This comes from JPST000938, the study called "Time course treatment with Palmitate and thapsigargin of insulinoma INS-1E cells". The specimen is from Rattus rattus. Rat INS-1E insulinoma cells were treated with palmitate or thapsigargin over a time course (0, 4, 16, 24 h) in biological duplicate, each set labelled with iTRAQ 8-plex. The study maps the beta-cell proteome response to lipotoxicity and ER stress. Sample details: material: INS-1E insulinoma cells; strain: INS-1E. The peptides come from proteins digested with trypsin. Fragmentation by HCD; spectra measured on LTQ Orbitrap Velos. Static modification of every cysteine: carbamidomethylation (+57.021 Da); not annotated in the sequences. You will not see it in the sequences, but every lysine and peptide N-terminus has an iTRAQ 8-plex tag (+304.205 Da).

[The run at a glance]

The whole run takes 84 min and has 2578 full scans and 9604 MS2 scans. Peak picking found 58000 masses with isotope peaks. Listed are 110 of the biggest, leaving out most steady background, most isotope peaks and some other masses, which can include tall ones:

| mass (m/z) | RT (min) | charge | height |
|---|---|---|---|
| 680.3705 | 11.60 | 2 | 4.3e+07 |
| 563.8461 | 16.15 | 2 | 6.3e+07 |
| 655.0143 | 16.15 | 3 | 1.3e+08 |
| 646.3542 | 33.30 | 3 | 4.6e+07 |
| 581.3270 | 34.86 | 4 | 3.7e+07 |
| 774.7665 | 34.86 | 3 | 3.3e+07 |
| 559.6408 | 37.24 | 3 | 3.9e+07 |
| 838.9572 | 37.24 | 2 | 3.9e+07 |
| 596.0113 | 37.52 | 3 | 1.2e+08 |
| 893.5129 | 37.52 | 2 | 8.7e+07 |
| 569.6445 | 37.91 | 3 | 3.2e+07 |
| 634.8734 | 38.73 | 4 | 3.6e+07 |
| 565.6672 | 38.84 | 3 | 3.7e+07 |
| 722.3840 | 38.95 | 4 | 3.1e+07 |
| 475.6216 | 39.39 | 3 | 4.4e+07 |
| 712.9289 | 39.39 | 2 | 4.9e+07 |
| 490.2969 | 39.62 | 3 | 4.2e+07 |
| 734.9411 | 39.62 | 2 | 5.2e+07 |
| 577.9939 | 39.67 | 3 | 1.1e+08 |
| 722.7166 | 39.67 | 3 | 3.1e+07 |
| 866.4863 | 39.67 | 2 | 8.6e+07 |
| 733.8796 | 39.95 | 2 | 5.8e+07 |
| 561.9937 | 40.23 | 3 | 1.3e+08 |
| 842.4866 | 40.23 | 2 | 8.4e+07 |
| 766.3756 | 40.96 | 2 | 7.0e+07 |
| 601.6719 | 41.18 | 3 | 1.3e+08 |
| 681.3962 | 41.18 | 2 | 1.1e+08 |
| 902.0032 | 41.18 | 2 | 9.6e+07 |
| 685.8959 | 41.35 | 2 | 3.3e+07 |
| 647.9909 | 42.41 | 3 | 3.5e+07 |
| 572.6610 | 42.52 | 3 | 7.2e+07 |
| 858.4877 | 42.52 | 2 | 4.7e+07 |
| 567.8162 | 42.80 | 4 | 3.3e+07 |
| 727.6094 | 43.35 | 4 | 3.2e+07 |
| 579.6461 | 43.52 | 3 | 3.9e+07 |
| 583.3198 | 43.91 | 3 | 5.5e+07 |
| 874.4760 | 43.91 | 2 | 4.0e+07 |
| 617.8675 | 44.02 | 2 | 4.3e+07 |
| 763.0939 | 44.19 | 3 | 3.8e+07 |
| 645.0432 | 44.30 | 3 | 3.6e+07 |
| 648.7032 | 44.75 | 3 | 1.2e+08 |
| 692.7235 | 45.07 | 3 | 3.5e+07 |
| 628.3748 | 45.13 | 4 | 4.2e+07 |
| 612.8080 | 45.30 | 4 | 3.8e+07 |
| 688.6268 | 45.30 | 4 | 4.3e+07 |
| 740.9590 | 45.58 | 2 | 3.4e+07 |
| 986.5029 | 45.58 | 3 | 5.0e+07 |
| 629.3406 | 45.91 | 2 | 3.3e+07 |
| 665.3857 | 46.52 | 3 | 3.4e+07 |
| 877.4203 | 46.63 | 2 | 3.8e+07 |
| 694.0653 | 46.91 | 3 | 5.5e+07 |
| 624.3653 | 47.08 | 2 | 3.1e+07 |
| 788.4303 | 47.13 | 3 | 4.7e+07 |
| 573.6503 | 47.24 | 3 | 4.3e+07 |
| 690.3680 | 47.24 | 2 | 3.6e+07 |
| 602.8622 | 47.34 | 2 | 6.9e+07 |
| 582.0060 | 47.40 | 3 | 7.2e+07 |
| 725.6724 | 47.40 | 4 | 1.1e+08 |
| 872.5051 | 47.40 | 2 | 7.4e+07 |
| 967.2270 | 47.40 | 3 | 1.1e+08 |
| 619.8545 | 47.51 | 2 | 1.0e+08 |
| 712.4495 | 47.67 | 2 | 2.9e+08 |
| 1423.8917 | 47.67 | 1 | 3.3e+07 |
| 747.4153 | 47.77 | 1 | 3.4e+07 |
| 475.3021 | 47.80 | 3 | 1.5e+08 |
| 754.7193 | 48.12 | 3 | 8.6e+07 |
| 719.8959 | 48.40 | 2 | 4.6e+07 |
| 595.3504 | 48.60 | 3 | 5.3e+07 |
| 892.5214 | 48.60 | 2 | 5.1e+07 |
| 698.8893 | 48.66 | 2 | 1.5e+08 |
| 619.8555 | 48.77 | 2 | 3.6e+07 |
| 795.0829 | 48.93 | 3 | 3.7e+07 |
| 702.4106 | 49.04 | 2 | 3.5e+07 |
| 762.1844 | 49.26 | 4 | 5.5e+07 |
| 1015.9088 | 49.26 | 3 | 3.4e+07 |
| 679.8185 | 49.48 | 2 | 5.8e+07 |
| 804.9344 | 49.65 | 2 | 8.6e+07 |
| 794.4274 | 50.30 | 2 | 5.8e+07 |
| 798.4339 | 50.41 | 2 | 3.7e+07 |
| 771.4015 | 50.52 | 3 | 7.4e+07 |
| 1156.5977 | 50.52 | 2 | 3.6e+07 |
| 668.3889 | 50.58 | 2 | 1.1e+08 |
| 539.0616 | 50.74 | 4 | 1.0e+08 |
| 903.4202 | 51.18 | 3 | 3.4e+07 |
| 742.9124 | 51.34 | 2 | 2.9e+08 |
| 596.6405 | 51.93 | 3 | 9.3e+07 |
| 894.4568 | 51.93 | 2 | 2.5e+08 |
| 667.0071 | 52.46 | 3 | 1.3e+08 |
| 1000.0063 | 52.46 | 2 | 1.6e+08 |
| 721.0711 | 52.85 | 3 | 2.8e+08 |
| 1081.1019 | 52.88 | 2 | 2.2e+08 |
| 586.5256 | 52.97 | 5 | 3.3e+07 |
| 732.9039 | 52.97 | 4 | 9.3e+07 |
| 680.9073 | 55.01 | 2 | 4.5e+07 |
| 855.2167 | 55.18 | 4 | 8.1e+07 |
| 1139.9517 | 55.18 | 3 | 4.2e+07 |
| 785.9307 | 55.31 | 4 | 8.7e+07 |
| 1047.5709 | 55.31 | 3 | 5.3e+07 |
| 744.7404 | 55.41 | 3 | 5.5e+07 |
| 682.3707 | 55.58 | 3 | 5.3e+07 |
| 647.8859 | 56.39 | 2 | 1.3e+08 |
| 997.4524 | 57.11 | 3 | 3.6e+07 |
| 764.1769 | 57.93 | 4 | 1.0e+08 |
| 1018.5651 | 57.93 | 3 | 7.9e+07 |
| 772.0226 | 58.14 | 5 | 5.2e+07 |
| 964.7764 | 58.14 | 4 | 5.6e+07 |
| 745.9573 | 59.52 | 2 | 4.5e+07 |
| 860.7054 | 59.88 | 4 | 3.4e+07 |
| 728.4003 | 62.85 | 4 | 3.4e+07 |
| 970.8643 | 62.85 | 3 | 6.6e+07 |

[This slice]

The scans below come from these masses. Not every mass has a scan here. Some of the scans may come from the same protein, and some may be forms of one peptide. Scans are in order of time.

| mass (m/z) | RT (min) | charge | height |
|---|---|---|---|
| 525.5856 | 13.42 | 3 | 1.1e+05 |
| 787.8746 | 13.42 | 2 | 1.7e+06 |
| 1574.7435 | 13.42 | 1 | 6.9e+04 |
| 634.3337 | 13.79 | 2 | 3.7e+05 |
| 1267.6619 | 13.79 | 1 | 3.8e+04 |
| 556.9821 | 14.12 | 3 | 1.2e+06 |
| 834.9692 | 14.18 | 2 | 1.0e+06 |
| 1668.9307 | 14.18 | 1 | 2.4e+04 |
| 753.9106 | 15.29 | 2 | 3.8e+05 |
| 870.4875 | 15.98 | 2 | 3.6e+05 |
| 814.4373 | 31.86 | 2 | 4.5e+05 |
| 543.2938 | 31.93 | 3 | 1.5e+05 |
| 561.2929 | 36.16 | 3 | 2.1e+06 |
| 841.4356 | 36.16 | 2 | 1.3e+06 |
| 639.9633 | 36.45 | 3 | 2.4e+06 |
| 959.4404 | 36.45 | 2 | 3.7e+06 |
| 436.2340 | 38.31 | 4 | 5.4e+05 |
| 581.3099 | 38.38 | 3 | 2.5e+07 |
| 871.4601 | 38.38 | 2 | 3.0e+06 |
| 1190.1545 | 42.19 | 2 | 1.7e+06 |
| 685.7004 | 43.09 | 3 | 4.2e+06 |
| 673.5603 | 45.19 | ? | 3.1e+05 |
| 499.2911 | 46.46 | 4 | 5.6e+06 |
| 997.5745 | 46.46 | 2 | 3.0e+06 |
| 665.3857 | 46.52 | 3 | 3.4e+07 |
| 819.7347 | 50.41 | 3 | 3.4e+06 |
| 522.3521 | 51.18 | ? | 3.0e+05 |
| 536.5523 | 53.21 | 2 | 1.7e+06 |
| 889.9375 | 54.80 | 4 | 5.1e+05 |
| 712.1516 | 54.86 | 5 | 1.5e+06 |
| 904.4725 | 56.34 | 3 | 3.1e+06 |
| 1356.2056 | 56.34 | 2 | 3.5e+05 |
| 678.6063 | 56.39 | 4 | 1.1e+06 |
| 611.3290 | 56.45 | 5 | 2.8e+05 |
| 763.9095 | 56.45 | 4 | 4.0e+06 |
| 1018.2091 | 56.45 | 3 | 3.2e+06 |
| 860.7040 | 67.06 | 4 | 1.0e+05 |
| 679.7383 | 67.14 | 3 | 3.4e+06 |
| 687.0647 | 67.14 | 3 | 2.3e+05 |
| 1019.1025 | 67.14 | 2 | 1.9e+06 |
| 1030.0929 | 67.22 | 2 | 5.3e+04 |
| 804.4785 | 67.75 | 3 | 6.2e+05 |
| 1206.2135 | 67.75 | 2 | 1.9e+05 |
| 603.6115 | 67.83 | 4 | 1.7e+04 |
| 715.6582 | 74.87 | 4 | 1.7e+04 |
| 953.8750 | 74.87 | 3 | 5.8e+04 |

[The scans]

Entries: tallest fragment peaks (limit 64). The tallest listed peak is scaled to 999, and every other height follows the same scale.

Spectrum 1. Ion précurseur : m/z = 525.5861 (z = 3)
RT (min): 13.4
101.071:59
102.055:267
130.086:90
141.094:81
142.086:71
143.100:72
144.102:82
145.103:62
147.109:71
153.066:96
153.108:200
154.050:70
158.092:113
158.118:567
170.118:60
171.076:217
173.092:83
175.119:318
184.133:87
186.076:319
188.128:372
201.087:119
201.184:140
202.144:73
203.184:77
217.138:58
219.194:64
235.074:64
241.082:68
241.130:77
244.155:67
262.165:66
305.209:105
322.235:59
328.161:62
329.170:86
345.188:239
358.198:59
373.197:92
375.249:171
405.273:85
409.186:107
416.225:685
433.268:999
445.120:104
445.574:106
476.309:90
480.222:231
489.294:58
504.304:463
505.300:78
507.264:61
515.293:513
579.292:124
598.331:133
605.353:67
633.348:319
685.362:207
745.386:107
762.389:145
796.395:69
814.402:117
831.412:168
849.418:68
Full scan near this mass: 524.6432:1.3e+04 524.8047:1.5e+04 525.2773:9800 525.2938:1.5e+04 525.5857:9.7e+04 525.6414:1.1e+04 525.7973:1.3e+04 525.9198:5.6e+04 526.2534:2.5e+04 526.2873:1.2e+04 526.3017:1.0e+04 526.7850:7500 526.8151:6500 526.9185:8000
Peaks accounted for:
* 433.268 = b1
* 416.225 = y4-CH4SO
* 515.293 = y5-CH4SO
* 504.304 = b2
* 633.348 = b3
* 175.119 = y1
* 102.055 = imm E
* 345.188 = y3-CH4SO
* 480.222 = y4
* 831.412 = b5-H2O
* 762.389 = b4
* 579.292 = y5
* 158.092 = y1-NH3
* 409.186 = y3
* 305.209 = whole tag
* 153.066 = y2-NH3++
* 476.309 = a2
* 405.273 = a1
* 505.300 = b2 iso1
* 849.418 = b5
* 605.353 = a3
* 101.071 = imm Q
Top hit: QAEESM(ox)VASM(ox)R - 0.99

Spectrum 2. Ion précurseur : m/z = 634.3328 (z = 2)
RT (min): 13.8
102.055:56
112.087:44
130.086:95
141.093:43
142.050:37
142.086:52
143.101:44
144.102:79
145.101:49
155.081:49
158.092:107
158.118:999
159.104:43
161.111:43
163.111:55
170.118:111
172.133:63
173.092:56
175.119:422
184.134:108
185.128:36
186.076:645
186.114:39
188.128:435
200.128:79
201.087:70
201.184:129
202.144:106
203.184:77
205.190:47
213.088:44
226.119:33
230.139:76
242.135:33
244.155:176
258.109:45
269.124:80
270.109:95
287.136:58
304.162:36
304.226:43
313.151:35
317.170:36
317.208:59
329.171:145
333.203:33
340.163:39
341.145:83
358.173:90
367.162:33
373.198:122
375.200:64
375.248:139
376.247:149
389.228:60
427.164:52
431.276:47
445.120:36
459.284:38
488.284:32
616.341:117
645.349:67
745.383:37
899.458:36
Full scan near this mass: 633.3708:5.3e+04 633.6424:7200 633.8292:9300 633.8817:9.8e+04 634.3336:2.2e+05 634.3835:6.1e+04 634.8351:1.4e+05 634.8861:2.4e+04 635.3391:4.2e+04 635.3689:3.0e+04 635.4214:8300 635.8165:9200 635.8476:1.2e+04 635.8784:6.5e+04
Peaks accounted for:
* 175.119 = y1
* 376.247 = b1
* 373.198 = y7++
* 616.341 = y6
* 158.092 = y1-NH3
* 358.173 = y3-NH3
* 645.349 = b4-CH4SO
* 375.200 = y3
* 287.136 = y2-NH3
* 102.055 = imm E
* 112.087 = imm R-NH3
* 459.284 = b2-CH4SO
* 745.383 = y7
* 304.162 = y2
* 488.284 = y4
Top hit: AM(ox)EGAIAER - 0.99

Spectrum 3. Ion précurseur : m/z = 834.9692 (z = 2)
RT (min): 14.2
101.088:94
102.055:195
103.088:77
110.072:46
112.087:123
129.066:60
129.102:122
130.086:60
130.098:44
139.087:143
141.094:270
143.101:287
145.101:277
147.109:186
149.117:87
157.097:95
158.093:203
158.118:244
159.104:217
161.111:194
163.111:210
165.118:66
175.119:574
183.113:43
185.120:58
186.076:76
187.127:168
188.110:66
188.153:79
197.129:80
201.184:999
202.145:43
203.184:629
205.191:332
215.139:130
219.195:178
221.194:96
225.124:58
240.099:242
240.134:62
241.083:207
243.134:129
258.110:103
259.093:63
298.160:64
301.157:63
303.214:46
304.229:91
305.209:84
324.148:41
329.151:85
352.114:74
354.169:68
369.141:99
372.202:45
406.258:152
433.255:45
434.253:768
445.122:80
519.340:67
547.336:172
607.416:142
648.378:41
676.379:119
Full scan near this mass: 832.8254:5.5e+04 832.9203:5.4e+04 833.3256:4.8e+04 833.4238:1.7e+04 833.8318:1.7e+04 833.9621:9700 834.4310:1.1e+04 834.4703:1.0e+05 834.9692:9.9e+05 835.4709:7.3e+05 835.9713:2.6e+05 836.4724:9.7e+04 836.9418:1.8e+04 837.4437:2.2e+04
Peaks accounted for:
* 434.253 = b1
* 175.119 = y1
* 158.093 = y1-NH3
* 102.055 = imm E
* 547.336 = b2
* 406.258 = a1
* 607.416 = y2
* 112.087 = imm R-NH3
* 676.379 = b3
* 305.209 = whole tag
* 519.340 = a2
* 648.378 = a3
Top hit: ELEEQEKR - 0.85

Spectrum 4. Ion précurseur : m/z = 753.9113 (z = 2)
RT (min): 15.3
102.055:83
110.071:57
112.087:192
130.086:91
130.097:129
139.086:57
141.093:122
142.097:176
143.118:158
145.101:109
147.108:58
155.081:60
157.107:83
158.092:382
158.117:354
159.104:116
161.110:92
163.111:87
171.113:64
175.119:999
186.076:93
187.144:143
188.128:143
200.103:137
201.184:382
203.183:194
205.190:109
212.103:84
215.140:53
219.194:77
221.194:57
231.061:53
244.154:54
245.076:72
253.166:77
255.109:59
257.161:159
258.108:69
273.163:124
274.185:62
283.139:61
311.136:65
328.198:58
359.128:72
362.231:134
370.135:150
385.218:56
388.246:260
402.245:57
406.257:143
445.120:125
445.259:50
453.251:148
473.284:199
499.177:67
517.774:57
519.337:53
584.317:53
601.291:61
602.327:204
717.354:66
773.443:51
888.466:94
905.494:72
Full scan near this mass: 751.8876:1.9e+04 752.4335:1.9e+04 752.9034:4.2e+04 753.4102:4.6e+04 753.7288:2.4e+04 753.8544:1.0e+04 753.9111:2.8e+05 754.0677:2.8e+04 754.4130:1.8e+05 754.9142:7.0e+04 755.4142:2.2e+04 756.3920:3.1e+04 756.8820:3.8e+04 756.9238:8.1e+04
Peaks accounted for:
* 175.119 = y1
* 158.092 = y1-NH3
* 602.327 = y6
* 473.284 = y5
* 112.087 = imm R-NH3
* 257.161 = y2-NH3
* 453.251 = b5++
* 406.257 = b1
* 200.103 = AGA internal
* 888.466 = b5-NH3
* 102.055 = imm E
* 157.107 = y1-H2O
* 905.494 = b5
* 258.108 = EAG internal
* 717.354 = y7
* 274.185 = y2
* 328.198 = y3-NH3
* 517.774 = b6++
* 402.245 = y4
* 385.218 = y4-NH3
* 519.337 = b2
* 584.317 = y6-H2O
* 773.443 = b4-NH3
Top hit: TLRDDEAGAVR - 0.99

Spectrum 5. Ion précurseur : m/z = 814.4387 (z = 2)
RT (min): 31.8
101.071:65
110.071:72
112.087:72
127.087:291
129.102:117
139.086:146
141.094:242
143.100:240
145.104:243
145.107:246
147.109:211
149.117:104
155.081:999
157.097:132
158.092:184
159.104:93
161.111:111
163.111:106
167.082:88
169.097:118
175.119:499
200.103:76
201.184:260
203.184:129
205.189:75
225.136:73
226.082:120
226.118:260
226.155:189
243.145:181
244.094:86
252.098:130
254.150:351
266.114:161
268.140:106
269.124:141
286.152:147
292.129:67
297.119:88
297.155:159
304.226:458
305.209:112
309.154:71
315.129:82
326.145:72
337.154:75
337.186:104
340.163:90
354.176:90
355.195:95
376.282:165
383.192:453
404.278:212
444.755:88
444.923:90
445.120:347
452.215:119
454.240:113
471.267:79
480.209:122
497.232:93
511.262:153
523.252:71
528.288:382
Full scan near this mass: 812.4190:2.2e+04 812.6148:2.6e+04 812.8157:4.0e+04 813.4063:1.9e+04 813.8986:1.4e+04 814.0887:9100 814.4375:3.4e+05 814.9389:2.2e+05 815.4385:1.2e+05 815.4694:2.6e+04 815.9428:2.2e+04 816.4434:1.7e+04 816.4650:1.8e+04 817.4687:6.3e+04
Peaks accounted for:
* 175.119 = y1
* 528.288 = y5
* 404.278 = b1
* 158.092 = y1-NH3
* 376.282 = a1
* 511.262 = y5-NH3
* 286.152 = y2-NH3
* 454.240 = y4-NH3
* 305.209 = whole tag
* 471.267 = y4
* 112.087 = imm R-NH3
* 101.071 = imm Q
Top hit: VPGVENAEGPAQR - 0.90

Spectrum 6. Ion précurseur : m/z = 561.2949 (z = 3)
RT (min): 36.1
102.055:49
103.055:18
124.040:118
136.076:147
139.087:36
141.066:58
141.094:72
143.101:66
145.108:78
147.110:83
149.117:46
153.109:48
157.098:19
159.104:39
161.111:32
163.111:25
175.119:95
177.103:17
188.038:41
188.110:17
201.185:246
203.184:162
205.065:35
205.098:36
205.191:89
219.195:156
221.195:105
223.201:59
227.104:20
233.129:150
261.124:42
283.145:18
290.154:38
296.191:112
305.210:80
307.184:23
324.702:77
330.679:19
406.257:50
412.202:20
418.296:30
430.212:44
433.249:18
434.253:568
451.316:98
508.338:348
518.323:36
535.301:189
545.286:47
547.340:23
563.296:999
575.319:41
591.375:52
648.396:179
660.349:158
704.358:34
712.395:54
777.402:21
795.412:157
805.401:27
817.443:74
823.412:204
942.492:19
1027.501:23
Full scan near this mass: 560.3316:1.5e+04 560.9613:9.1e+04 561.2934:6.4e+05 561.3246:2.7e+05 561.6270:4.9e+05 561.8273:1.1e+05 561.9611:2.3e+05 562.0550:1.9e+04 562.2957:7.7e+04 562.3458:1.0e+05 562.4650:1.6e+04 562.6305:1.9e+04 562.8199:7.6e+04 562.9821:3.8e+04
Peaks accounted for:
* 563.296 = b2
* 434.253 = b1
* 508.338 = y2
* 823.412 = b4
* 535.301 = a2
* 648.396 = y4-CH4SO
* 660.349 = b3
* 795.412 = a4
* 233.129 = PY-CO internal
* 136.076 = imm Y
* 451.316 = y1
* 305.210 = whole tag
* 712.395 = y4
* 591.375 = y3-CH4SO
* 406.257 = a1
* 102.055 = imm E
* 545.286 = b2-H2O
* 261.124 = PY internal
* 205.098 = FG internal
* 205.065 = GM(ox) internal
* 805.401 = b4-H2O
* 1027.501 = b6
* 227.104 = EP internal
* 177.103 = FG-CO internal
Top hit: EEPYFGM(ox)GK - 0.99

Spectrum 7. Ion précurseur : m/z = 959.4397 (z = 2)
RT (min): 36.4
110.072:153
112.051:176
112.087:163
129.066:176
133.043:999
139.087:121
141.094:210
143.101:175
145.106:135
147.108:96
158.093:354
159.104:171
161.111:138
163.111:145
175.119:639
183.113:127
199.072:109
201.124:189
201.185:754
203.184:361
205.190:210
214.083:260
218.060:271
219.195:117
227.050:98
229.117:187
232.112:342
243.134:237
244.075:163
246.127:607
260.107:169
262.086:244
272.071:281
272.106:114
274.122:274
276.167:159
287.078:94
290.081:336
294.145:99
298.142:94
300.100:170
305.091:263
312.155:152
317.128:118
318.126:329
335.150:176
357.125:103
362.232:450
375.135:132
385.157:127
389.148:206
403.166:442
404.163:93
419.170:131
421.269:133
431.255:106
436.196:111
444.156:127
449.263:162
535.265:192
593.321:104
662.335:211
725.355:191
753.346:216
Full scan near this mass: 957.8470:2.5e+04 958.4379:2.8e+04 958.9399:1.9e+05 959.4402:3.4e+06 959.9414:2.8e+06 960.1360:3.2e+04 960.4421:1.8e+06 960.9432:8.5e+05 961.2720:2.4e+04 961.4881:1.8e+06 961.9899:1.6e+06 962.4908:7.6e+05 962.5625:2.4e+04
Peaks accounted for:
* 133.043 = imm C(cam)
* 175.119 = y1
* 362.232 = b1
* 403.166 = ECL internal
* 158.093 = y1-NH3
* 318.126 = y2-NH3
* 305.091 = SGC internal
* 753.346 = b5
* 389.148 = CVE internal
* 535.265 = y4
* 725.355 = a5
* 335.150 = y2
* 112.087 = imm R-NH3
* 449.263 = b2
* 421.269 = a2
* 419.170 = y3-NH3
* 385.157 = ECL-H2O internal
* 317.128 = GCV internal
* 436.196 = y3
* 431.255 = b2-H2O
* 593.321 = b4
* 287.078 = SGC-H2O internal
* 404.163 = SGCV internal
Top hit: GSSGCVECLEVTCR - 0.99

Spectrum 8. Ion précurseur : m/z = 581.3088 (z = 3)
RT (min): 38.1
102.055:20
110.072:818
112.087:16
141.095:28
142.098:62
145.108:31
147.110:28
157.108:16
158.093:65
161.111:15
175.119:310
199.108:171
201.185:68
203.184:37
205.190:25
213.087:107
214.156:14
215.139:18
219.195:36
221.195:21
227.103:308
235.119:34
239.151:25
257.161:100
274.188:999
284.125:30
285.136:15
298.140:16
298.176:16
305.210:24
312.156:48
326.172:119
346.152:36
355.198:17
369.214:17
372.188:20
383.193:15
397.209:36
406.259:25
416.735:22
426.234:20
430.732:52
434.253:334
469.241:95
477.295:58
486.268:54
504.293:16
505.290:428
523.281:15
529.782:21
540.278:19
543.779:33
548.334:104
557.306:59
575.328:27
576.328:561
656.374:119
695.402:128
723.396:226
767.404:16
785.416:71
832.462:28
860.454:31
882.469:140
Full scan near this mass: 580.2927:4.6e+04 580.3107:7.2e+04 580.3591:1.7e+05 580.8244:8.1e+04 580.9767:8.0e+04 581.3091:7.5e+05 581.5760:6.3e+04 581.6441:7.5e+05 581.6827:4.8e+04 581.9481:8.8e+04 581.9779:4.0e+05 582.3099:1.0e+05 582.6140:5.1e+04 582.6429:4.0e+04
Peaks accounted for:
* 274.188 = y2
* 110.072 = imm H
* 576.328 = b3
* 505.290 = b2
* 434.253 = b1
* 175.119 = y1
* 227.103 = PE internal
* 723.396 = b4
* 199.108 = PE-CO internal
* 882.469 = y8
* 695.402 = a4
* 656.374 = y6
* 326.172 = PEV internal
* 213.087 = PD internal
* 548.334 = a3
* 257.161 = y2-NH3
* 469.241 = y4-NH3
* 785.416 = y7
* 158.093 = y1-NH3
* 557.306 = y5
* 477.295 = a2
* 486.268 = y4
* 430.732 = b5++
* 312.156 = PDV internal
* 397.209 = PEVA internal
* 235.119 = HP internal
* 543.779 = b7++
* 860.454 = b5
* 284.125 = APD internal
* 832.462 = a5
* 406.259 = a1
* 305.210 = whole tag
* 102.055 = imm E
* 372.188 = y3-NH3
* 540.278 = y5-NH3
* 112.087 = imm R-NH3
* 157.108 = y1-H2O
* 767.404 = y7-H2O
* 285.136 = FH internal
* 383.193 = VAPD internal
Top hit: EAAFHPEVAPDVR - 0.99

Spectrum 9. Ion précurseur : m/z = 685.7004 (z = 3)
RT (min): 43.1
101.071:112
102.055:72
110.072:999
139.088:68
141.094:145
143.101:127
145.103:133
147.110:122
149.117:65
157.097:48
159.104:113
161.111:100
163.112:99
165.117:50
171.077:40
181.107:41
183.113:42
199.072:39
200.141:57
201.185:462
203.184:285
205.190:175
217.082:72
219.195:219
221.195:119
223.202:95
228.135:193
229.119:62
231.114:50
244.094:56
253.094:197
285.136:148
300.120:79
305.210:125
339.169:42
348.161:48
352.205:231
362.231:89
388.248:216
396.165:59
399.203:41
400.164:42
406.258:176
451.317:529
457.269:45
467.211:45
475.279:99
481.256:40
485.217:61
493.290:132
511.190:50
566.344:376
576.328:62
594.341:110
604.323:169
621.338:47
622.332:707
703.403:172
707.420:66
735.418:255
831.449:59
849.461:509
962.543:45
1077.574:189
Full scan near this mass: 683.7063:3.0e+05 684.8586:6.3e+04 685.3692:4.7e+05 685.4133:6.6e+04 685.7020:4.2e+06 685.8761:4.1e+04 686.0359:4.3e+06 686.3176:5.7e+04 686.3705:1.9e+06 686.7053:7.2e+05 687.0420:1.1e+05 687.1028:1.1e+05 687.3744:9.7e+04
Peaks accounted for:
* 110.072 = imm H
* 622.332 = b3
* 451.317 = y1
* 849.461 = b5
* 566.344 = y2
* 735.418 = b4
* 352.205 = y3++
* 253.094 = HD internal
* 228.135 = LN internal
* 1077.574 = b7
* 406.258 = b1
* 703.403 = y3
* 604.323 = b3-H2O
* 285.136 = FH internal
* 493.290 = b2
* 305.210 = whole tag
* 101.071 = imm Q
* 594.341 = a3
* 475.279 = b2-H2O
* 102.055 = imm E
* 217.082 = SE internal
* 707.420 = a4
* 229.119 = LD internal
* 831.449 = b5-H2O
* 200.141 = LN-CO internal
* 244.094 = DQ internal
* 962.543 = b6
* 400.164 = FHD internal
* 481.256 = y5-NH3++
* 199.072 = SE-H2O internal
Top hit: TSELNLDQFHDK - 0.99

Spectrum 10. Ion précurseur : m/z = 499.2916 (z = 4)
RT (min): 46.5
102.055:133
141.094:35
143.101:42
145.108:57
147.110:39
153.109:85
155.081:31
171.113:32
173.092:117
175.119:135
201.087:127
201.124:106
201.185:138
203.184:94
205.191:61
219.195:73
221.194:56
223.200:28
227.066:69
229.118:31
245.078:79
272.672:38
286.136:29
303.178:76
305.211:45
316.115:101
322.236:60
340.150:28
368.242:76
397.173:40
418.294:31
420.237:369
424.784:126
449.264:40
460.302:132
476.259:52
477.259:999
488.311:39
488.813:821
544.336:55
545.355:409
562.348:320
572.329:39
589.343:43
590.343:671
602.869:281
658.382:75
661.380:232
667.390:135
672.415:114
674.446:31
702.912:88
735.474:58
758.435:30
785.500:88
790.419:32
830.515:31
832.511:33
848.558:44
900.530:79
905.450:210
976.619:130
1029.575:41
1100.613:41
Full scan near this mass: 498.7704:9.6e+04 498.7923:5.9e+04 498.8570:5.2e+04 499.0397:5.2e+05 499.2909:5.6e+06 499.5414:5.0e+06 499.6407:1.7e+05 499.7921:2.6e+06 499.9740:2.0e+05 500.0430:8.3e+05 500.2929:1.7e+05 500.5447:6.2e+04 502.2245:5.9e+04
Peaks accounted for:
* 477.259 = b2
* 488.813 = y6++
* 590.343 = b3
* 545.355 = y7++
* 420.237 = b1
* 562.348 = a3
* 602.869 = y8++
* 661.380 = b4
* 905.450 = b6
* 175.119 = y1
* 667.390 = y9++
* 102.055 = imm E
* 460.302 = y5++
* 976.619 = y6
* 201.087 = AE internal
* 424.784 = y4++
* 173.092 = AE-CO internal
* 201.124 = DL-CO internal
* 316.115 = AED internal
* 702.912 = y10++
* 245.078 = ED internal
* 303.178 = y2
* 368.242 = y3++
* 658.382 = y9-H2O++
* 227.066 = ED-H2O internal
* 735.474 = y3
* 305.211 = whole tag
* 848.558 = y4
* 449.264 = a2
* 572.329 = b3-H2O
* 790.419 = b5
* 171.113 = GL internal
* 229.118 = DL internal
* 674.446 = LKQ internal
* 286.136 = DLG internal
Top hit: DGLAEDLGALKQR - 0.99

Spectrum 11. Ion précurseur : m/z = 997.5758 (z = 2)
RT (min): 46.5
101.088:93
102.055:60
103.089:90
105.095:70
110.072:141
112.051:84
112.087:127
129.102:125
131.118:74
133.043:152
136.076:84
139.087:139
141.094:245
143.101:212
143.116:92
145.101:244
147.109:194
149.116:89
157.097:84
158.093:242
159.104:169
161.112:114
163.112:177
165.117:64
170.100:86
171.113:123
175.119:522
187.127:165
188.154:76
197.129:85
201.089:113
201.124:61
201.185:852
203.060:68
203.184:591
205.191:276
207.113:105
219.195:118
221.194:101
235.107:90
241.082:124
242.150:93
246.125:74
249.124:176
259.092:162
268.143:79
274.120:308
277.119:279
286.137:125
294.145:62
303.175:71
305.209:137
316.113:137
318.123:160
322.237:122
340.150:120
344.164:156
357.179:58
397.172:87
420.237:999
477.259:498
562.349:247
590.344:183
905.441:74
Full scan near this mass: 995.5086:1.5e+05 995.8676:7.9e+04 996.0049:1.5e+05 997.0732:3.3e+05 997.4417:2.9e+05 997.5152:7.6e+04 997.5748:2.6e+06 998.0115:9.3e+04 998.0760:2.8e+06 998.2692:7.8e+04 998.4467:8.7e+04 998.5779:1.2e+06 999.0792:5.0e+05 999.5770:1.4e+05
Same neutral mass as scan 10, at another charge and at about the same time. Shared peaks include that scan's b1, b2, b3, b6, y1 and y2.
Peaks accounted for:
* 420.237 = b1
* 175.119 = y1
* 477.259 = b2
* 562.349 = a3
* 158.093 = y1-NH3
* 590.344 = b3
* 316.113 = AED internal
* 305.209 = whole tag
* 112.087 = imm R-NH3
* 286.137 = DLG internal
* 242.150 = GLA internal
* 905.441 = b6
* 303.175 = y2
* 102.055 = imm E
* 357.179 = DLGA internal
Top hit: DGLAEDLGALKQR - 0.99

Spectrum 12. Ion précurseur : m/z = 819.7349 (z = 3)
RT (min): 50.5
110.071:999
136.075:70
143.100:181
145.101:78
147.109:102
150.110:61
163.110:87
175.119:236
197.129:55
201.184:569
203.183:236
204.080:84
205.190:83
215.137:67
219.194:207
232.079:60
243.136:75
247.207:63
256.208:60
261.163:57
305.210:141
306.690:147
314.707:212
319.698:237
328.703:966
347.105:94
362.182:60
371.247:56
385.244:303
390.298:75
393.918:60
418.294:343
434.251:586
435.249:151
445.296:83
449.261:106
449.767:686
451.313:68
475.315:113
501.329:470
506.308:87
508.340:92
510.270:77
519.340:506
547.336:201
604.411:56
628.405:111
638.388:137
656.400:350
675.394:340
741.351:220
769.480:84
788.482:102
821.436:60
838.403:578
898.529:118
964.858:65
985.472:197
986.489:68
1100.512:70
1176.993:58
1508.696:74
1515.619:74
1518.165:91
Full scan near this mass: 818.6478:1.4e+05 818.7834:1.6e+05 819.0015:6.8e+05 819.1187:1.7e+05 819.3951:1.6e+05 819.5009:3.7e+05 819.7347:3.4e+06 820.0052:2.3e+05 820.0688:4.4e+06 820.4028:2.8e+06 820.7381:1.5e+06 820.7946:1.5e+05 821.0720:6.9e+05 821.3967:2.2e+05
Peaks accounted for:
* 110.071 = imm H
* 328.703 = b3++
* 449.767 = b5++
* 838.403 = y8
* 519.340 = b2
* 501.329 = b2-H2O
* 656.400 = b3
* 418.294 = b1
* 385.244 = b4++
* 319.698 = b3-H2O++
* 175.119 = y1
* 741.351 = y7
* 985.472 = y9
* 305.210 = whole tag
* 638.388 = b3-H2O
* 898.529 = b5
* 628.405 = a3
* 347.105 = CAD internal
* 506.308 = b6++
* 769.480 = b4
* 510.270 = y4
* 243.136 = LE internal
* 390.298 = a1
* 1100.512 = y10
* 136.075 = imm Y
* 986.489 = y9 iso1
* 215.137 = LE-CO internal
Top hit: LTHLEICADDFPGSSATYR - 0.99

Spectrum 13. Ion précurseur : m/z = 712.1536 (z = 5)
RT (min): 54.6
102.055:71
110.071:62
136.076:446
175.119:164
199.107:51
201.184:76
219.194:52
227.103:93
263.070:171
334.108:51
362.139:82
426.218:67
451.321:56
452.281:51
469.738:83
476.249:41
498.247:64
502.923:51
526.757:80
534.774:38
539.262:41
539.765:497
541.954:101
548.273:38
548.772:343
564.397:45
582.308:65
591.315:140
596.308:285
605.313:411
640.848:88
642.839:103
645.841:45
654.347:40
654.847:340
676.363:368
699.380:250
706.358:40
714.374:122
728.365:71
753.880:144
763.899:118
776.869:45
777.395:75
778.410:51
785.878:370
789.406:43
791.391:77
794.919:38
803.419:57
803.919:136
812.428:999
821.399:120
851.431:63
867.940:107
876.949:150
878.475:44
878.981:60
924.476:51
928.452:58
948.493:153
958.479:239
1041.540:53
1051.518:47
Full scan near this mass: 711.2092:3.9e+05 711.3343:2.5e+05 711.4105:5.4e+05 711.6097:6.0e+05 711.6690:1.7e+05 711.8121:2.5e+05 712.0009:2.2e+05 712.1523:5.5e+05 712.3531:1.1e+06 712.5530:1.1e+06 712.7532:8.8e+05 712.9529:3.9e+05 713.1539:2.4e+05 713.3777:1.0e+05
Peaks accounted for:
* 812.428 = y14++
* 539.765 = b7-H2O++
* 136.076 = imm Y
* 605.313 = b8++
* 785.878 = b11++
* 676.363 = y6
* 548.772 = b7++
* 654.847 = b9++
* 596.308 = b8-H2O++
* 699.380 = y12++
* 958.479 = y16++
* 263.070 = M(ox)D internal
* 175.119 = y1
* 876.949 = y15++
* 803.919 = y14-NH3++
* 714.374 = b3
* 821.399 = b12++
* 763.899 = y13++
* 867.940 = y15-H2O++
* 642.839 = y11++
* 541.954 = y14+++
* 227.103 = EP internal
* 469.738 = b5++
* 362.139 = VM(ox)D internal
* 791.391 = y7
* 102.055 = imm E
* 728.365 = b10++
* 426.218 = b4++
* 498.247 = b6++
* 851.431 = b4
* 110.071 = imm H
* 928.452 = y8
* 803.419 = y14-H2O++
* 1041.540 = y9
* 334.108 = M(ox)DA internal
* 452.281 = b1
* 199.107 = EP-CO internal
* 1051.518 = y18++
* 776.869 = b11-H2O++
* 645.841 = b9-H2O++
* 476.249 = y4
Top hit: FFDHSGTLVM(ox)DAYEPEISRLHDSLATER - 0.99

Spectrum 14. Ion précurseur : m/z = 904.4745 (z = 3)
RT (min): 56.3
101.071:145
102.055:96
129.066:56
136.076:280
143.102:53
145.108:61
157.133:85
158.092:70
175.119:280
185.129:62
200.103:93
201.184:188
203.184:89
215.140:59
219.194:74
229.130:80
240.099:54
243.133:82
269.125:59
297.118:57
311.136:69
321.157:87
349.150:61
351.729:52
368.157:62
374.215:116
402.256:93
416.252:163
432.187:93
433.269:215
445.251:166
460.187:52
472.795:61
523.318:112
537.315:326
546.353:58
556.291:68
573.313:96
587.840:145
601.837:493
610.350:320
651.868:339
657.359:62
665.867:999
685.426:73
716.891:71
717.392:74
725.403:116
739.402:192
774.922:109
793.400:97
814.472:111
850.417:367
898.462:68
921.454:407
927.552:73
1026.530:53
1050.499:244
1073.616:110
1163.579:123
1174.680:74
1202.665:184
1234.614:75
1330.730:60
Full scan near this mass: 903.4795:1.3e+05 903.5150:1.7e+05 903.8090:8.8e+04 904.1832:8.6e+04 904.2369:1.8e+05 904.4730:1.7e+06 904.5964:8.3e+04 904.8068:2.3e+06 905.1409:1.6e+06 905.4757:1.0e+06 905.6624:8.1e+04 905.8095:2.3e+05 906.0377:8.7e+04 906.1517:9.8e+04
Peaks accounted for:
* 665.867 = b8++
* 601.837 = b7++
* 921.454 = y10
* 850.417 = y9
* 537.315 = b6++
* 136.076 = imm Y
* 175.119 = y1
* 1050.499 = y11
* 433.269 = b1
* 739.402 = b9++
* 1202.665 = b7
* 445.251 = y5
* 416.252 = b4++
* 101.071 = imm Q
* 1163.579 = y12
* 374.215 = y4
* 814.472 = b4-NH3
* 1073.616 = b6
* 774.922 = b10++
* 793.400 = y8
* 102.055 = imm E
* 573.313 = y6
* 200.103 = QA internal
* 157.133 = AL-CO internal
* 243.133 = EL internal
* 229.130 = y2-NH3
* 1234.614 = y13
* 1174.680 = a7
* 685.426 = b3-NH3
* 927.552 = b5-NH3
* 158.092 = y1-NH3
* 898.462 = precursor-H2O+++
* 556.291 = y6-NH3
* 185.129 = AL internal
* 657.359 = b8-NH3++
* 349.150 = GYQ internal
* 472.795 = b5++
* 1330.730 = b8
* 215.140 = EL-CO internal
* 546.353 = b2
* 129.066 = AG internal
* 351.729 = b3++
Top hit: QLRELEEQFALEAGGYQAGAAR - 0.99

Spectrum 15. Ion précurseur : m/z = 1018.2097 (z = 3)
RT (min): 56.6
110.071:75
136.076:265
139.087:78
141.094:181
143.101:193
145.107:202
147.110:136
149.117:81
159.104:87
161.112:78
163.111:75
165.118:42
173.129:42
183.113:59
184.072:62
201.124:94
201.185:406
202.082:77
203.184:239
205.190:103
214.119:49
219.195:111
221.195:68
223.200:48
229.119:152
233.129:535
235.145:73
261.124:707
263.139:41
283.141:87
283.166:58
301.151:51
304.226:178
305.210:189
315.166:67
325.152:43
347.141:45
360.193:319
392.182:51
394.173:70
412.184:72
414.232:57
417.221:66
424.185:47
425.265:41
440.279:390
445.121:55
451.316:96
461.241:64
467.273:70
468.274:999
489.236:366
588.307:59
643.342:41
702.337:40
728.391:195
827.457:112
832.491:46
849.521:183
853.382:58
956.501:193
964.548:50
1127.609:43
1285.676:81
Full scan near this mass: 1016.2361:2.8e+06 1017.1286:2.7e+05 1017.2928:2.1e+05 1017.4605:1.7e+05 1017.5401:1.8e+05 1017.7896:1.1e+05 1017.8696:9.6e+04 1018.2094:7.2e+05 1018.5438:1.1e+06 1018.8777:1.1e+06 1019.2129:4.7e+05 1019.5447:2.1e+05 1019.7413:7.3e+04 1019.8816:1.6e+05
Peaks accounted for:
* 468.274 = b1
* 440.279 = a1
* 489.236 = PYVE internal
* 360.193 = PYV internal
* 136.076 = imm Y
* 728.391 = b3
* 956.501 = b5
* 305.210 = whole tag
* 849.521 = y4
* 827.457 = b4
* 451.316 = y1
* 283.141 = VNS-H2O internal
* 1285.676 = y8
* 315.166 = NSI internal
* 588.307 = PYVEV internal
* 414.232 = VNSI internal
* 301.151 = VNS internal
* 392.182 = YVE internal
* 964.548 = y5
* 832.491 = y4-NH3
* 1127.609 = y6
* 425.265 = y4++
* 643.342 = y8++
* 702.337 = PYVEVN internal
Top hit: YPYVEVNSILGIDSAYDQNRK - 0.90

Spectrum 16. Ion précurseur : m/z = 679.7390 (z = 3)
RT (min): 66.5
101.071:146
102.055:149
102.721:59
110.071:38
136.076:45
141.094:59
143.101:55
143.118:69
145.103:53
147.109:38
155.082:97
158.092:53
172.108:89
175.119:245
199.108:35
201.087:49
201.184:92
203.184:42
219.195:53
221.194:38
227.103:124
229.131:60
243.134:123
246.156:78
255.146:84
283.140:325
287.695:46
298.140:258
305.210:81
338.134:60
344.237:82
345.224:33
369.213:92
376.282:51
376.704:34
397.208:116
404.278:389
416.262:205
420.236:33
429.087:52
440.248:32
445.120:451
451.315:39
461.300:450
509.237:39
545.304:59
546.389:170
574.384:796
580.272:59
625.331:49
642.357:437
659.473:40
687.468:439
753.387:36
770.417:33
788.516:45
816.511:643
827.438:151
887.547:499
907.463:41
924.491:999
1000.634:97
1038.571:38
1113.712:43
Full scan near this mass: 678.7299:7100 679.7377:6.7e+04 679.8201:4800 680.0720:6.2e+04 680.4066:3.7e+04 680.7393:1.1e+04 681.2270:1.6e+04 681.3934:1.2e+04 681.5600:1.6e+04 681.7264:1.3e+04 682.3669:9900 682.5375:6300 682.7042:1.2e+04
Peaks accounted for:
* 924.491 = y9
* 574.384 = b3
* 816.511 = b5
* 887.547 = b6
* 461.300 = b2
* 687.468 = b4
* 642.357 = y6
* 404.278 = b1
* 283.140 = PGQ internal
* 298.140 = PEA internal
* 175.119 = y1
* 416.262 = y4
* 546.389 = a3
* 827.438 = y8
* 102.055 = imm E
* 101.071 = imm Q
* 227.103 = PE internal
* 243.134 = LE internal
* 397.208 = PEAV internal
* 155.082 = PG internal
* 1000.634 = b7
* 305.210 = whole tag
* 246.156 = y2
* 229.131 = y2-NH3
* 580.272 = PGQPEA internal
* 545.304 = y5
* 158.092 = y1-NH3
* 376.282 = a1
* 201.087 = EA internal
* 625.331 = y6-NH3
* 788.516 = a5
* 1113.712 = b8
* 907.463 = y9-NH3
* 659.473 = a4
* 509.237 = PGQPE internal
* 753.387 = y7-NH3
* 199.108 = PE-CO internal
* 376.704 = y7-H2O++
* 770.417 = y7
* 345.224 = y3
Top hit: VGLLEALLPGQPEAVAR - 0.99

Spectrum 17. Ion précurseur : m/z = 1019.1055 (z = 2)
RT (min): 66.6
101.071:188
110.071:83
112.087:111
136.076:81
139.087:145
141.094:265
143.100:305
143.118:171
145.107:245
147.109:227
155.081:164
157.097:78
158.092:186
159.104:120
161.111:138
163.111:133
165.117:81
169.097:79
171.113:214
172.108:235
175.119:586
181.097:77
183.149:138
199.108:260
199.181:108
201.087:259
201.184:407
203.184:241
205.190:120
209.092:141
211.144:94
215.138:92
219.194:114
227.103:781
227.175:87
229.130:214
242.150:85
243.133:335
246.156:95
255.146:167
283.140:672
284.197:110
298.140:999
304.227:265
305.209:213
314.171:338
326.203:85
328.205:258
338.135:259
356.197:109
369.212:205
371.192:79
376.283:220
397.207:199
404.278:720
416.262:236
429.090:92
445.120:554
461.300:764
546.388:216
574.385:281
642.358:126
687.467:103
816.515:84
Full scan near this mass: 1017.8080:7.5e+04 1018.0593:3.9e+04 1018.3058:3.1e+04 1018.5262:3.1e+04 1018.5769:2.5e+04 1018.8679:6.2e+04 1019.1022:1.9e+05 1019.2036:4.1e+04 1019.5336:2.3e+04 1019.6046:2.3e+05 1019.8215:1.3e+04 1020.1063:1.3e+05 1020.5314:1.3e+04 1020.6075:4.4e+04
Same neutral mass as scan 16, in a different charge state and at about the same time. The peaks in common include that scan's b2, b3, b4, b5, y1, y2, y4 and y6.
Peaks accounted for:
* 298.140 = PEA internal
* 461.300 = b2
* 404.278 = b1
* 283.140 = PGQ internal
* 175.119 = y1
* 314.171 = LEA internal
* 574.385 = b3
* 416.262 = y4
* 376.283 = a1
* 546.388 = a3
* 229.130 = y2-NH3
* 305.209 = whole tag
* 397.207 = PEAV internal
* 101.071 = imm Q
* 158.092 = y1-NH3
* 642.358 = y6
* 112.087 = imm R-NH3
* 284.197 = GLL internal
* 687.467 = b4
* 246.156 = y2
* 242.150 = AVA internal
* 816.515 = b5
* 371.192 = EAVA internal
Top hit: VGLLEALLPGQPEAVAR - 0.99

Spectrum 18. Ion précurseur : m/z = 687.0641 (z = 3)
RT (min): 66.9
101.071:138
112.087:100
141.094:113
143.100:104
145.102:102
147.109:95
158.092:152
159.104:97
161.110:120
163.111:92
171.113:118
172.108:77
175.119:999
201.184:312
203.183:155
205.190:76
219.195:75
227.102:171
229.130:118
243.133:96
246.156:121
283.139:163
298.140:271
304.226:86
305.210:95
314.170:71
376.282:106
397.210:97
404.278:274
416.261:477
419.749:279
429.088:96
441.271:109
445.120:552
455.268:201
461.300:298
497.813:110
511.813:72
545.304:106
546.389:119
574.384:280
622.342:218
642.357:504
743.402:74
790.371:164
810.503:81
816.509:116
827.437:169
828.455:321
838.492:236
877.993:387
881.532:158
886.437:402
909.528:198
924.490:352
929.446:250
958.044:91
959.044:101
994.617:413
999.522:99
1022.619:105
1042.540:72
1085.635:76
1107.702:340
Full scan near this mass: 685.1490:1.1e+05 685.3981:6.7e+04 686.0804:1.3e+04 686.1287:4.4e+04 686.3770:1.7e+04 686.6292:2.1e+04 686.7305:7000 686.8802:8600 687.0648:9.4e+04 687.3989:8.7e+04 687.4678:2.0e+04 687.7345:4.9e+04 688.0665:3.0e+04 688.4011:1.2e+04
Against scan 17, this peptide measures about 21.97 Da heavier. Shared peaks include scan 17's b1, b2, b3, y1, y2, y4 and y6. Shifted by that mass: that scan's b5 to 838.492.
Peaks accounted for:
* 175.119 = y1
* 642.357 = y6
* 416.261 = y4
* 994.617 = a7
* 924.490 = y9
* 828.455 = y16++
* 461.300 = b2
* 574.384 = b3
* 404.278 = b1
* 298.140 = PEA internal
* 838.492 = b5
* 909.528 = b6
* 227.102 = PE internal
* 827.437 = y8
* 283.139 = PGQ internal
* 881.532 = a6
* 158.092 = y1-NH3
* 101.071 = imm Q
* 246.156 = y2
* 546.389 = a3
* 229.130 = y2-NH3
* 171.113 = GL internal
* 545.304 = y5
* 376.282 = a1
* 1022.619 = b7
* 112.087 = imm R-NH3
* 397.210 = PEAV internal
* 305.210 = whole tag
* 810.503 = a5
* 743.402 = y14++
Top hit: VGLLEALLPGQPEAVAR + a sodium ion in place of a proton (+21.982 Da) (site open) - 0.90

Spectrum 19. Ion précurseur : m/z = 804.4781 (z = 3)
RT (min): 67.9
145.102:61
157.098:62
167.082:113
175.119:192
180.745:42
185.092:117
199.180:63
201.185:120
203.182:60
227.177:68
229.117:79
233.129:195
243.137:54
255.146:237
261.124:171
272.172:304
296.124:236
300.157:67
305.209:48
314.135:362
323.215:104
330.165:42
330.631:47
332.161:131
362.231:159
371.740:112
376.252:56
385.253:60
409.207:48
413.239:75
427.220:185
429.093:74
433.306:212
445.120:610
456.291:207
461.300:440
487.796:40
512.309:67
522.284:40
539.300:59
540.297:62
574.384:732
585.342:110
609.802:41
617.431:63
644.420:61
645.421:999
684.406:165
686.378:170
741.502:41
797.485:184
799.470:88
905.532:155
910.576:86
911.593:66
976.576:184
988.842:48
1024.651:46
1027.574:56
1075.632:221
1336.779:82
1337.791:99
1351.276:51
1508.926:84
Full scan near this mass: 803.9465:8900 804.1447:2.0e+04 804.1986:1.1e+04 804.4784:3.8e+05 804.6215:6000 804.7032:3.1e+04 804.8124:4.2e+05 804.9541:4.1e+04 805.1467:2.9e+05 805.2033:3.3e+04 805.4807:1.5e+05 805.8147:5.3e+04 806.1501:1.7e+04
Peaks accounted for:
* 645.421 = b4
* 574.384 = b3
* 461.300 = b2
* 314.135 = PSE internal
* 272.172 = y2
* 255.146 = y2-NH3
* 296.124 = PSE-H2O internal
* 1075.632 = b8
* 433.306 = a2
* 456.291 = y4
* 233.129 = PY-CO internal
* 175.119 = y1
* 427.220 = PSEL internal
* 976.576 = b7
* 797.485 = y7
* 261.124 = PY internal
* 684.406 = y6
* 362.231 = b1
* 905.532 = b6
* 332.161 = APY internal
* 185.092 = PS internal
* 167.082 = PS-H2O internal
* 585.342 = y5
* 1337.791 = y12 iso1
* 910.576 = y8
* 1336.779 = y12
* 229.117 = VE internal
* 413.239 = LVEA internal
* 227.177 = LL internal
* 300.157 = VEA internal
* 911.593 = y8 iso1
* 199.180 = LL-CO internal
* 617.431 = a4
* 157.098 = PS-CO internal
* 540.297 = PSELL internal
* 385.253 = y3
* 243.137 = EL internal
* 305.209 = whole tag
* 330.165 = SEL internal
Top hit: GVLAPYAVPSELLLVEAIPR - 0.99

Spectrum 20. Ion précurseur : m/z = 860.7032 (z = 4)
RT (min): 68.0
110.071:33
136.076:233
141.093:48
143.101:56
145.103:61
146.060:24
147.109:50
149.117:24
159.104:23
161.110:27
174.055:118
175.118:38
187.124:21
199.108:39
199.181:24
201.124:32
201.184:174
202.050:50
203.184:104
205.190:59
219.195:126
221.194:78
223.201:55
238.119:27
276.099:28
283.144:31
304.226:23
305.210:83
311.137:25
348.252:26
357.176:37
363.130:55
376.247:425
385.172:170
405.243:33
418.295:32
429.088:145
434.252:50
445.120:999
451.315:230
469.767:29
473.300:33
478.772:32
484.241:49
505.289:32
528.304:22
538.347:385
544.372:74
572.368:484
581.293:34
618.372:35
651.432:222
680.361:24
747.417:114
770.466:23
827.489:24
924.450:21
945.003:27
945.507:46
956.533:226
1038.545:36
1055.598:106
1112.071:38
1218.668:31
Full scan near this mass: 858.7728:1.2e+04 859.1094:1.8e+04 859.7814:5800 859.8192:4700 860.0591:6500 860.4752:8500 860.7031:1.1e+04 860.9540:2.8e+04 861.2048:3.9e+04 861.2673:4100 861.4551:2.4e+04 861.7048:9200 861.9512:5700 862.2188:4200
Peaks accounted for:
* 572.368 = b3
* 376.247 = b1
* 538.347 = y2
* 136.076 = imm Y
* 451.315 = y1
* 956.533 = b7
* 651.432 = y3
* 385.172 = PTGE internal
* 1055.598 = b8
* 305.210 = whole tag
* 544.372 = a3
* 363.130 = SGW(diox) internal
* 484.241 = PTGEV internal
* 945.507 = y14++ iso1
* 199.108 = PT internal
* 581.293 = PVPTGE internal
* 473.300 = b2
* 201.124 = SL internal
* 1218.668 = b9
* 283.144 = YF-CO internal
* 276.099 = GW(diox) internal
* 945.003 = y14++
* 348.252 = a1
* 311.137 = YF internal
* 827.489 = b6
* 770.466 = b5
Top hit: APVPTGEVYFADSFDRGSLSGW(diox)ILSK - 0.75

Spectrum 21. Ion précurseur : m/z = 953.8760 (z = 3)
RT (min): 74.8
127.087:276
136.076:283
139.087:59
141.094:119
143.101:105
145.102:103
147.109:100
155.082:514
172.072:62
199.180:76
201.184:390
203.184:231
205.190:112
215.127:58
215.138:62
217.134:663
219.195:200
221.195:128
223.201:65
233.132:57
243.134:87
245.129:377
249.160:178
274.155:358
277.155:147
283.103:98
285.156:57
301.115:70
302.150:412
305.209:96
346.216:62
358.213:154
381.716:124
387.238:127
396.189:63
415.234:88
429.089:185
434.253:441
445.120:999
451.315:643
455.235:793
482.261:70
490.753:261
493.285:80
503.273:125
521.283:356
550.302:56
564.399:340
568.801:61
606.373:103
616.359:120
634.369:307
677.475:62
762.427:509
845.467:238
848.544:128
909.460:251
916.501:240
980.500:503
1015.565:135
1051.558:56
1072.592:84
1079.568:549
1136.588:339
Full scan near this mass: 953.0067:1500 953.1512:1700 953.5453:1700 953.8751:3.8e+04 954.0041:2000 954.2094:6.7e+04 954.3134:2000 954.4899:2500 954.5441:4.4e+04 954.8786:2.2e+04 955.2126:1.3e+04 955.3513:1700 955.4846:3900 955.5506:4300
Peaks accounted for:
* 451.315 = y1
* 1079.568 = b7
* 762.427 = b4
* 980.500 = b6
* 434.253 = b1
* 302.150 = GPF internal
* 521.283 = b2
* 564.399 = y2
* 1136.588 = b8
* 634.369 = b3
* 136.076 = imm Y
* 909.460 = b5
* 916.501 = b6-CH4SO
* 845.467 = b5-CH4SO
* 358.213 = PFL internal
* 1015.565 = b7-CH4SO
* 848.544 = y5
* 503.273 = b2-H2O
* 616.359 = b3-H2O
* 606.373 = a3
* 283.103 = EGN-H2O internal
* 305.209 = whole tag
* 415.234 = GPFL internal
* 1072.592 = b8-CH4SO
* 493.285 = a2
* 301.115 = EGN internal
* 677.475 = y3
* 285.156 = GNL internal
* 1051.558 = a7
Top hit: ESIQM(ox)AVGPFLYILEGNLLK - 0.99

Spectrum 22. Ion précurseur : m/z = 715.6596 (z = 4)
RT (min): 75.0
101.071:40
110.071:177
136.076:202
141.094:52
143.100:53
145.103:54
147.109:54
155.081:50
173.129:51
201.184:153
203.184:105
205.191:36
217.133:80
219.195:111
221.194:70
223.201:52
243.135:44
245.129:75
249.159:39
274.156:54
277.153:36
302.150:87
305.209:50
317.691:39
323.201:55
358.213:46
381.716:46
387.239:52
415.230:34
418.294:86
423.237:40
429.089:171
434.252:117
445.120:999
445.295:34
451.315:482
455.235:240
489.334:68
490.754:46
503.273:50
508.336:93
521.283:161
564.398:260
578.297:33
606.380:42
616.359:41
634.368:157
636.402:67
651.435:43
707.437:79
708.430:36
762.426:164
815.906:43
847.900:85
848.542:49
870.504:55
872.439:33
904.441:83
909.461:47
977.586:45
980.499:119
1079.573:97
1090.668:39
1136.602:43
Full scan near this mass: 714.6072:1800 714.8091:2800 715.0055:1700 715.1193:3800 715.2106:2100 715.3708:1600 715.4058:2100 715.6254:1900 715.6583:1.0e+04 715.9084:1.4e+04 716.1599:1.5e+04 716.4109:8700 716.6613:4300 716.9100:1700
Same neutral mass as scan 21, in a different charge state and at about the same time. Recurring here: scan 21's b3, b4, b5, b6, b7, y1, y2 and y5.
Peaks accounted for:
* 451.315 = y1
* 564.398 = y2
* 136.076 = imm Y
* 762.426 = b4
* 521.283 = b2
* 634.368 = b3
* 980.499 = b6
* 434.252 = b1
* 1079.573 = b7
* 302.150 = GPF internal
* 503.273 = b2-H2O
* 305.209 = whole tag
* 848.542 = y5
* 909.461 = b5
* 358.213 = PFL internal
* 977.586 = y6
* 616.359 = b3-H2O
* 101.071 = imm Q
* 1090.668 = y7
* 415.230 = GPFL internal
Top hit: ESIQM(ox)AVGPFLYILEGNLLK - 0.99

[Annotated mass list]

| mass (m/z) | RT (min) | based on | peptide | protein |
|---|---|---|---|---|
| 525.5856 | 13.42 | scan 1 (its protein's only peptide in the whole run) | QAEESM(ox)VASM(ox)R | Arfgap2 (rests on one peptide) |
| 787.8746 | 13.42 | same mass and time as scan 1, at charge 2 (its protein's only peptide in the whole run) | QAEESM(ox)VASM(ox)R | Arfgap2 (rests on one peptide) |
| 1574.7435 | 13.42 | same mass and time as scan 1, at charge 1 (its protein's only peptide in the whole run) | QAEESM(ox)VASM(ox)R | Arfgap2 (rests on one peptide) |
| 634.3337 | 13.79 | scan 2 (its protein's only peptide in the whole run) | AM(ox)EGAIAER | Zpr1 (rests on one peptide) |
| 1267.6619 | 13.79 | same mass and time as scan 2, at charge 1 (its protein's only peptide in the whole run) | AM(ox)EGAIAER | Zpr1 (rests on one peptide) |
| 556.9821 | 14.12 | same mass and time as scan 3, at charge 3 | ELEEQEKR | Usp47 |
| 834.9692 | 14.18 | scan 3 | ELEEQEKR | Usp47 |
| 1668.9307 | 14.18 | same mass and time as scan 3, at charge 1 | ELEEQEKR | Usp47 |
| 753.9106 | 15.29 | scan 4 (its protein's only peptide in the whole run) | TLRDDEAGAVR | Tapbpl (rests on one peptide) |
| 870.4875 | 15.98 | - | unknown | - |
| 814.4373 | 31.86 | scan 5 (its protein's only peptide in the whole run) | VPGVENAEGPAQR | Ppp1r12c (rests on one peptide) |
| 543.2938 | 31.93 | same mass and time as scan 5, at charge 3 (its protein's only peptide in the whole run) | VPGVENAEGPAQR | Ppp1r12c (rests on one peptide) |
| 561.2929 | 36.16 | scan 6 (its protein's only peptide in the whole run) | EEPYFGM(ox)GK | Fto (rests on one peptide) |
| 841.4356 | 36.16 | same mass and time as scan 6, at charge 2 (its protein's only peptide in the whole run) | EEPYFGM(ox)GK | Fto (rests on one peptide) |
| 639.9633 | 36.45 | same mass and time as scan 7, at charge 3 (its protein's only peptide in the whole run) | GSSGCVECLEVTCR | Qars1 (rests on one peptide) |
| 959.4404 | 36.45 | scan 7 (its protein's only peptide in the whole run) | GSSGCVECLEVTCR | Qars1 (rests on one peptide) |
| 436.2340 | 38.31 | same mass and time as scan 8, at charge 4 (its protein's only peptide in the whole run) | EAAFHPEVAPDVR | Tln1 (rests on one peptide) |
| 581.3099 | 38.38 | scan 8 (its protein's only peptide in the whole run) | EAAFHPEVAPDVR | Tln1 (rests on one peptide) |
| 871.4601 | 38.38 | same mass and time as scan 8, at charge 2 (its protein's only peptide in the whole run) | EAAFHPEVAPDVR | Tln1 (rests on one peptide) |
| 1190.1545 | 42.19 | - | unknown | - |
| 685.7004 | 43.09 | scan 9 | TSELNLDQFHDK | Canx |
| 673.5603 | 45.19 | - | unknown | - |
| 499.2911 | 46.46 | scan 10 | DGLAEDLGALKQR | Prph |
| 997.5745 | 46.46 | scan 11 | DGLAEDLGALKQR | Prph |
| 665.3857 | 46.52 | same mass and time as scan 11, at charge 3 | DGLAEDLGALKQR | Prph |
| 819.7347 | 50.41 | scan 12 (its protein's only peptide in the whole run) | LTHLEICADDFPGSSATYR | Mettl2 (rests on one peptide) |
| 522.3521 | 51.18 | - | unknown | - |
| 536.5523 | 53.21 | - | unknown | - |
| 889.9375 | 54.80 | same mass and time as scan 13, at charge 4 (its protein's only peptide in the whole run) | FFDHSGTLVM(ox)DAYEPEISRLHDSLATER | Spcs2 (rests on one peptide) |
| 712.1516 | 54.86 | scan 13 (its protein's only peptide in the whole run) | FFDHSGTLVM(ox)DAYEPEISRLHDSLATER | Spcs2 (rests on one peptide) |
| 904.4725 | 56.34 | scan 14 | QLRELEEQFALEAGGYQAGAAR | Prph |
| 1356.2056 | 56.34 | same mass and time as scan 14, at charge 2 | QLRELEEQFALEAGGYQAGAAR | Prph |
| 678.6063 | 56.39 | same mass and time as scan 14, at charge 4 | QLRELEEQFALEAGGYQAGAAR | Prph |
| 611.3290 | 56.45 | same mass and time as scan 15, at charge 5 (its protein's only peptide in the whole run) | YPYVEVNSILGIDSAYDQNRK | Uggt1 (rests on one peptide) |
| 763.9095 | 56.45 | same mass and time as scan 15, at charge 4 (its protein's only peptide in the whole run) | YPYVEVNSILGIDSAYDQNRK | Uggt1 (rests on one peptide) |
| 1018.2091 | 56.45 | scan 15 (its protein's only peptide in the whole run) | YPYVEVNSILGIDSAYDQNRK | Uggt1 (rests on one peptide) |
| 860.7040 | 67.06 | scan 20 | APVPTGEVYFADSFDRGSLSGW(diox)ILSK (uncertain) | Canx, if the peptide is right |
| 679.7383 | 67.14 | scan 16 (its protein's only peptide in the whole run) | VGLLEALLPGQPEAVAR | Gss (rests on one peptide) |
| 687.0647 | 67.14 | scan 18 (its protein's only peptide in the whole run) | VGLLEALLPGQPEAVAR with a sodium ion in place of a proton (+21.982 Da) (unlocalised) | Gss (rests on one peptide) |
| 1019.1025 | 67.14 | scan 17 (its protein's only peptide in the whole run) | VGLLEALLPGQPEAVAR | Gss (rests on one peptide) |
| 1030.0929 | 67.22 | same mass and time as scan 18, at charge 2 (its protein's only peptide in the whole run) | VGLLEALLPGQPEAVAR, carrying a sodium ion in place of a proton (+21.982 Da) at an undetermined site | Gss (rests on one peptide) |
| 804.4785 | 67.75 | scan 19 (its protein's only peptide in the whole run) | GVLAPYAVPSELLLVEAIPR | Acsf3 (rests on one peptide) |
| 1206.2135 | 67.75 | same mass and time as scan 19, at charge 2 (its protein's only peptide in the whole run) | GVLAPYAVPSELLLVEAIPR | Acsf3 (rests on one peptide) |
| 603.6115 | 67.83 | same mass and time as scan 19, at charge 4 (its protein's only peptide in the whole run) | GVLAPYAVPSELLLVEAIPR | Acsf3 (rests on one peptide) |
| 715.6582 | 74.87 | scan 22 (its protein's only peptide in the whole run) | ESIQM(ox)AVGPFLYILEGNLLK | Acp6 (rests on one peptide) |
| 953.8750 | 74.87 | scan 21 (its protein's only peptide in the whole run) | ESIQM(ox)AVGPFLYILEGNLLK | Acp6 (rests on one peptide) |

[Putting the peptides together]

- Scans 10, 11 and 14: 2 peptides of Peripherin (Prph, P21807, Rattus norvegicus). These scans cover residues 167-179 and 336-357 of its 468 residues.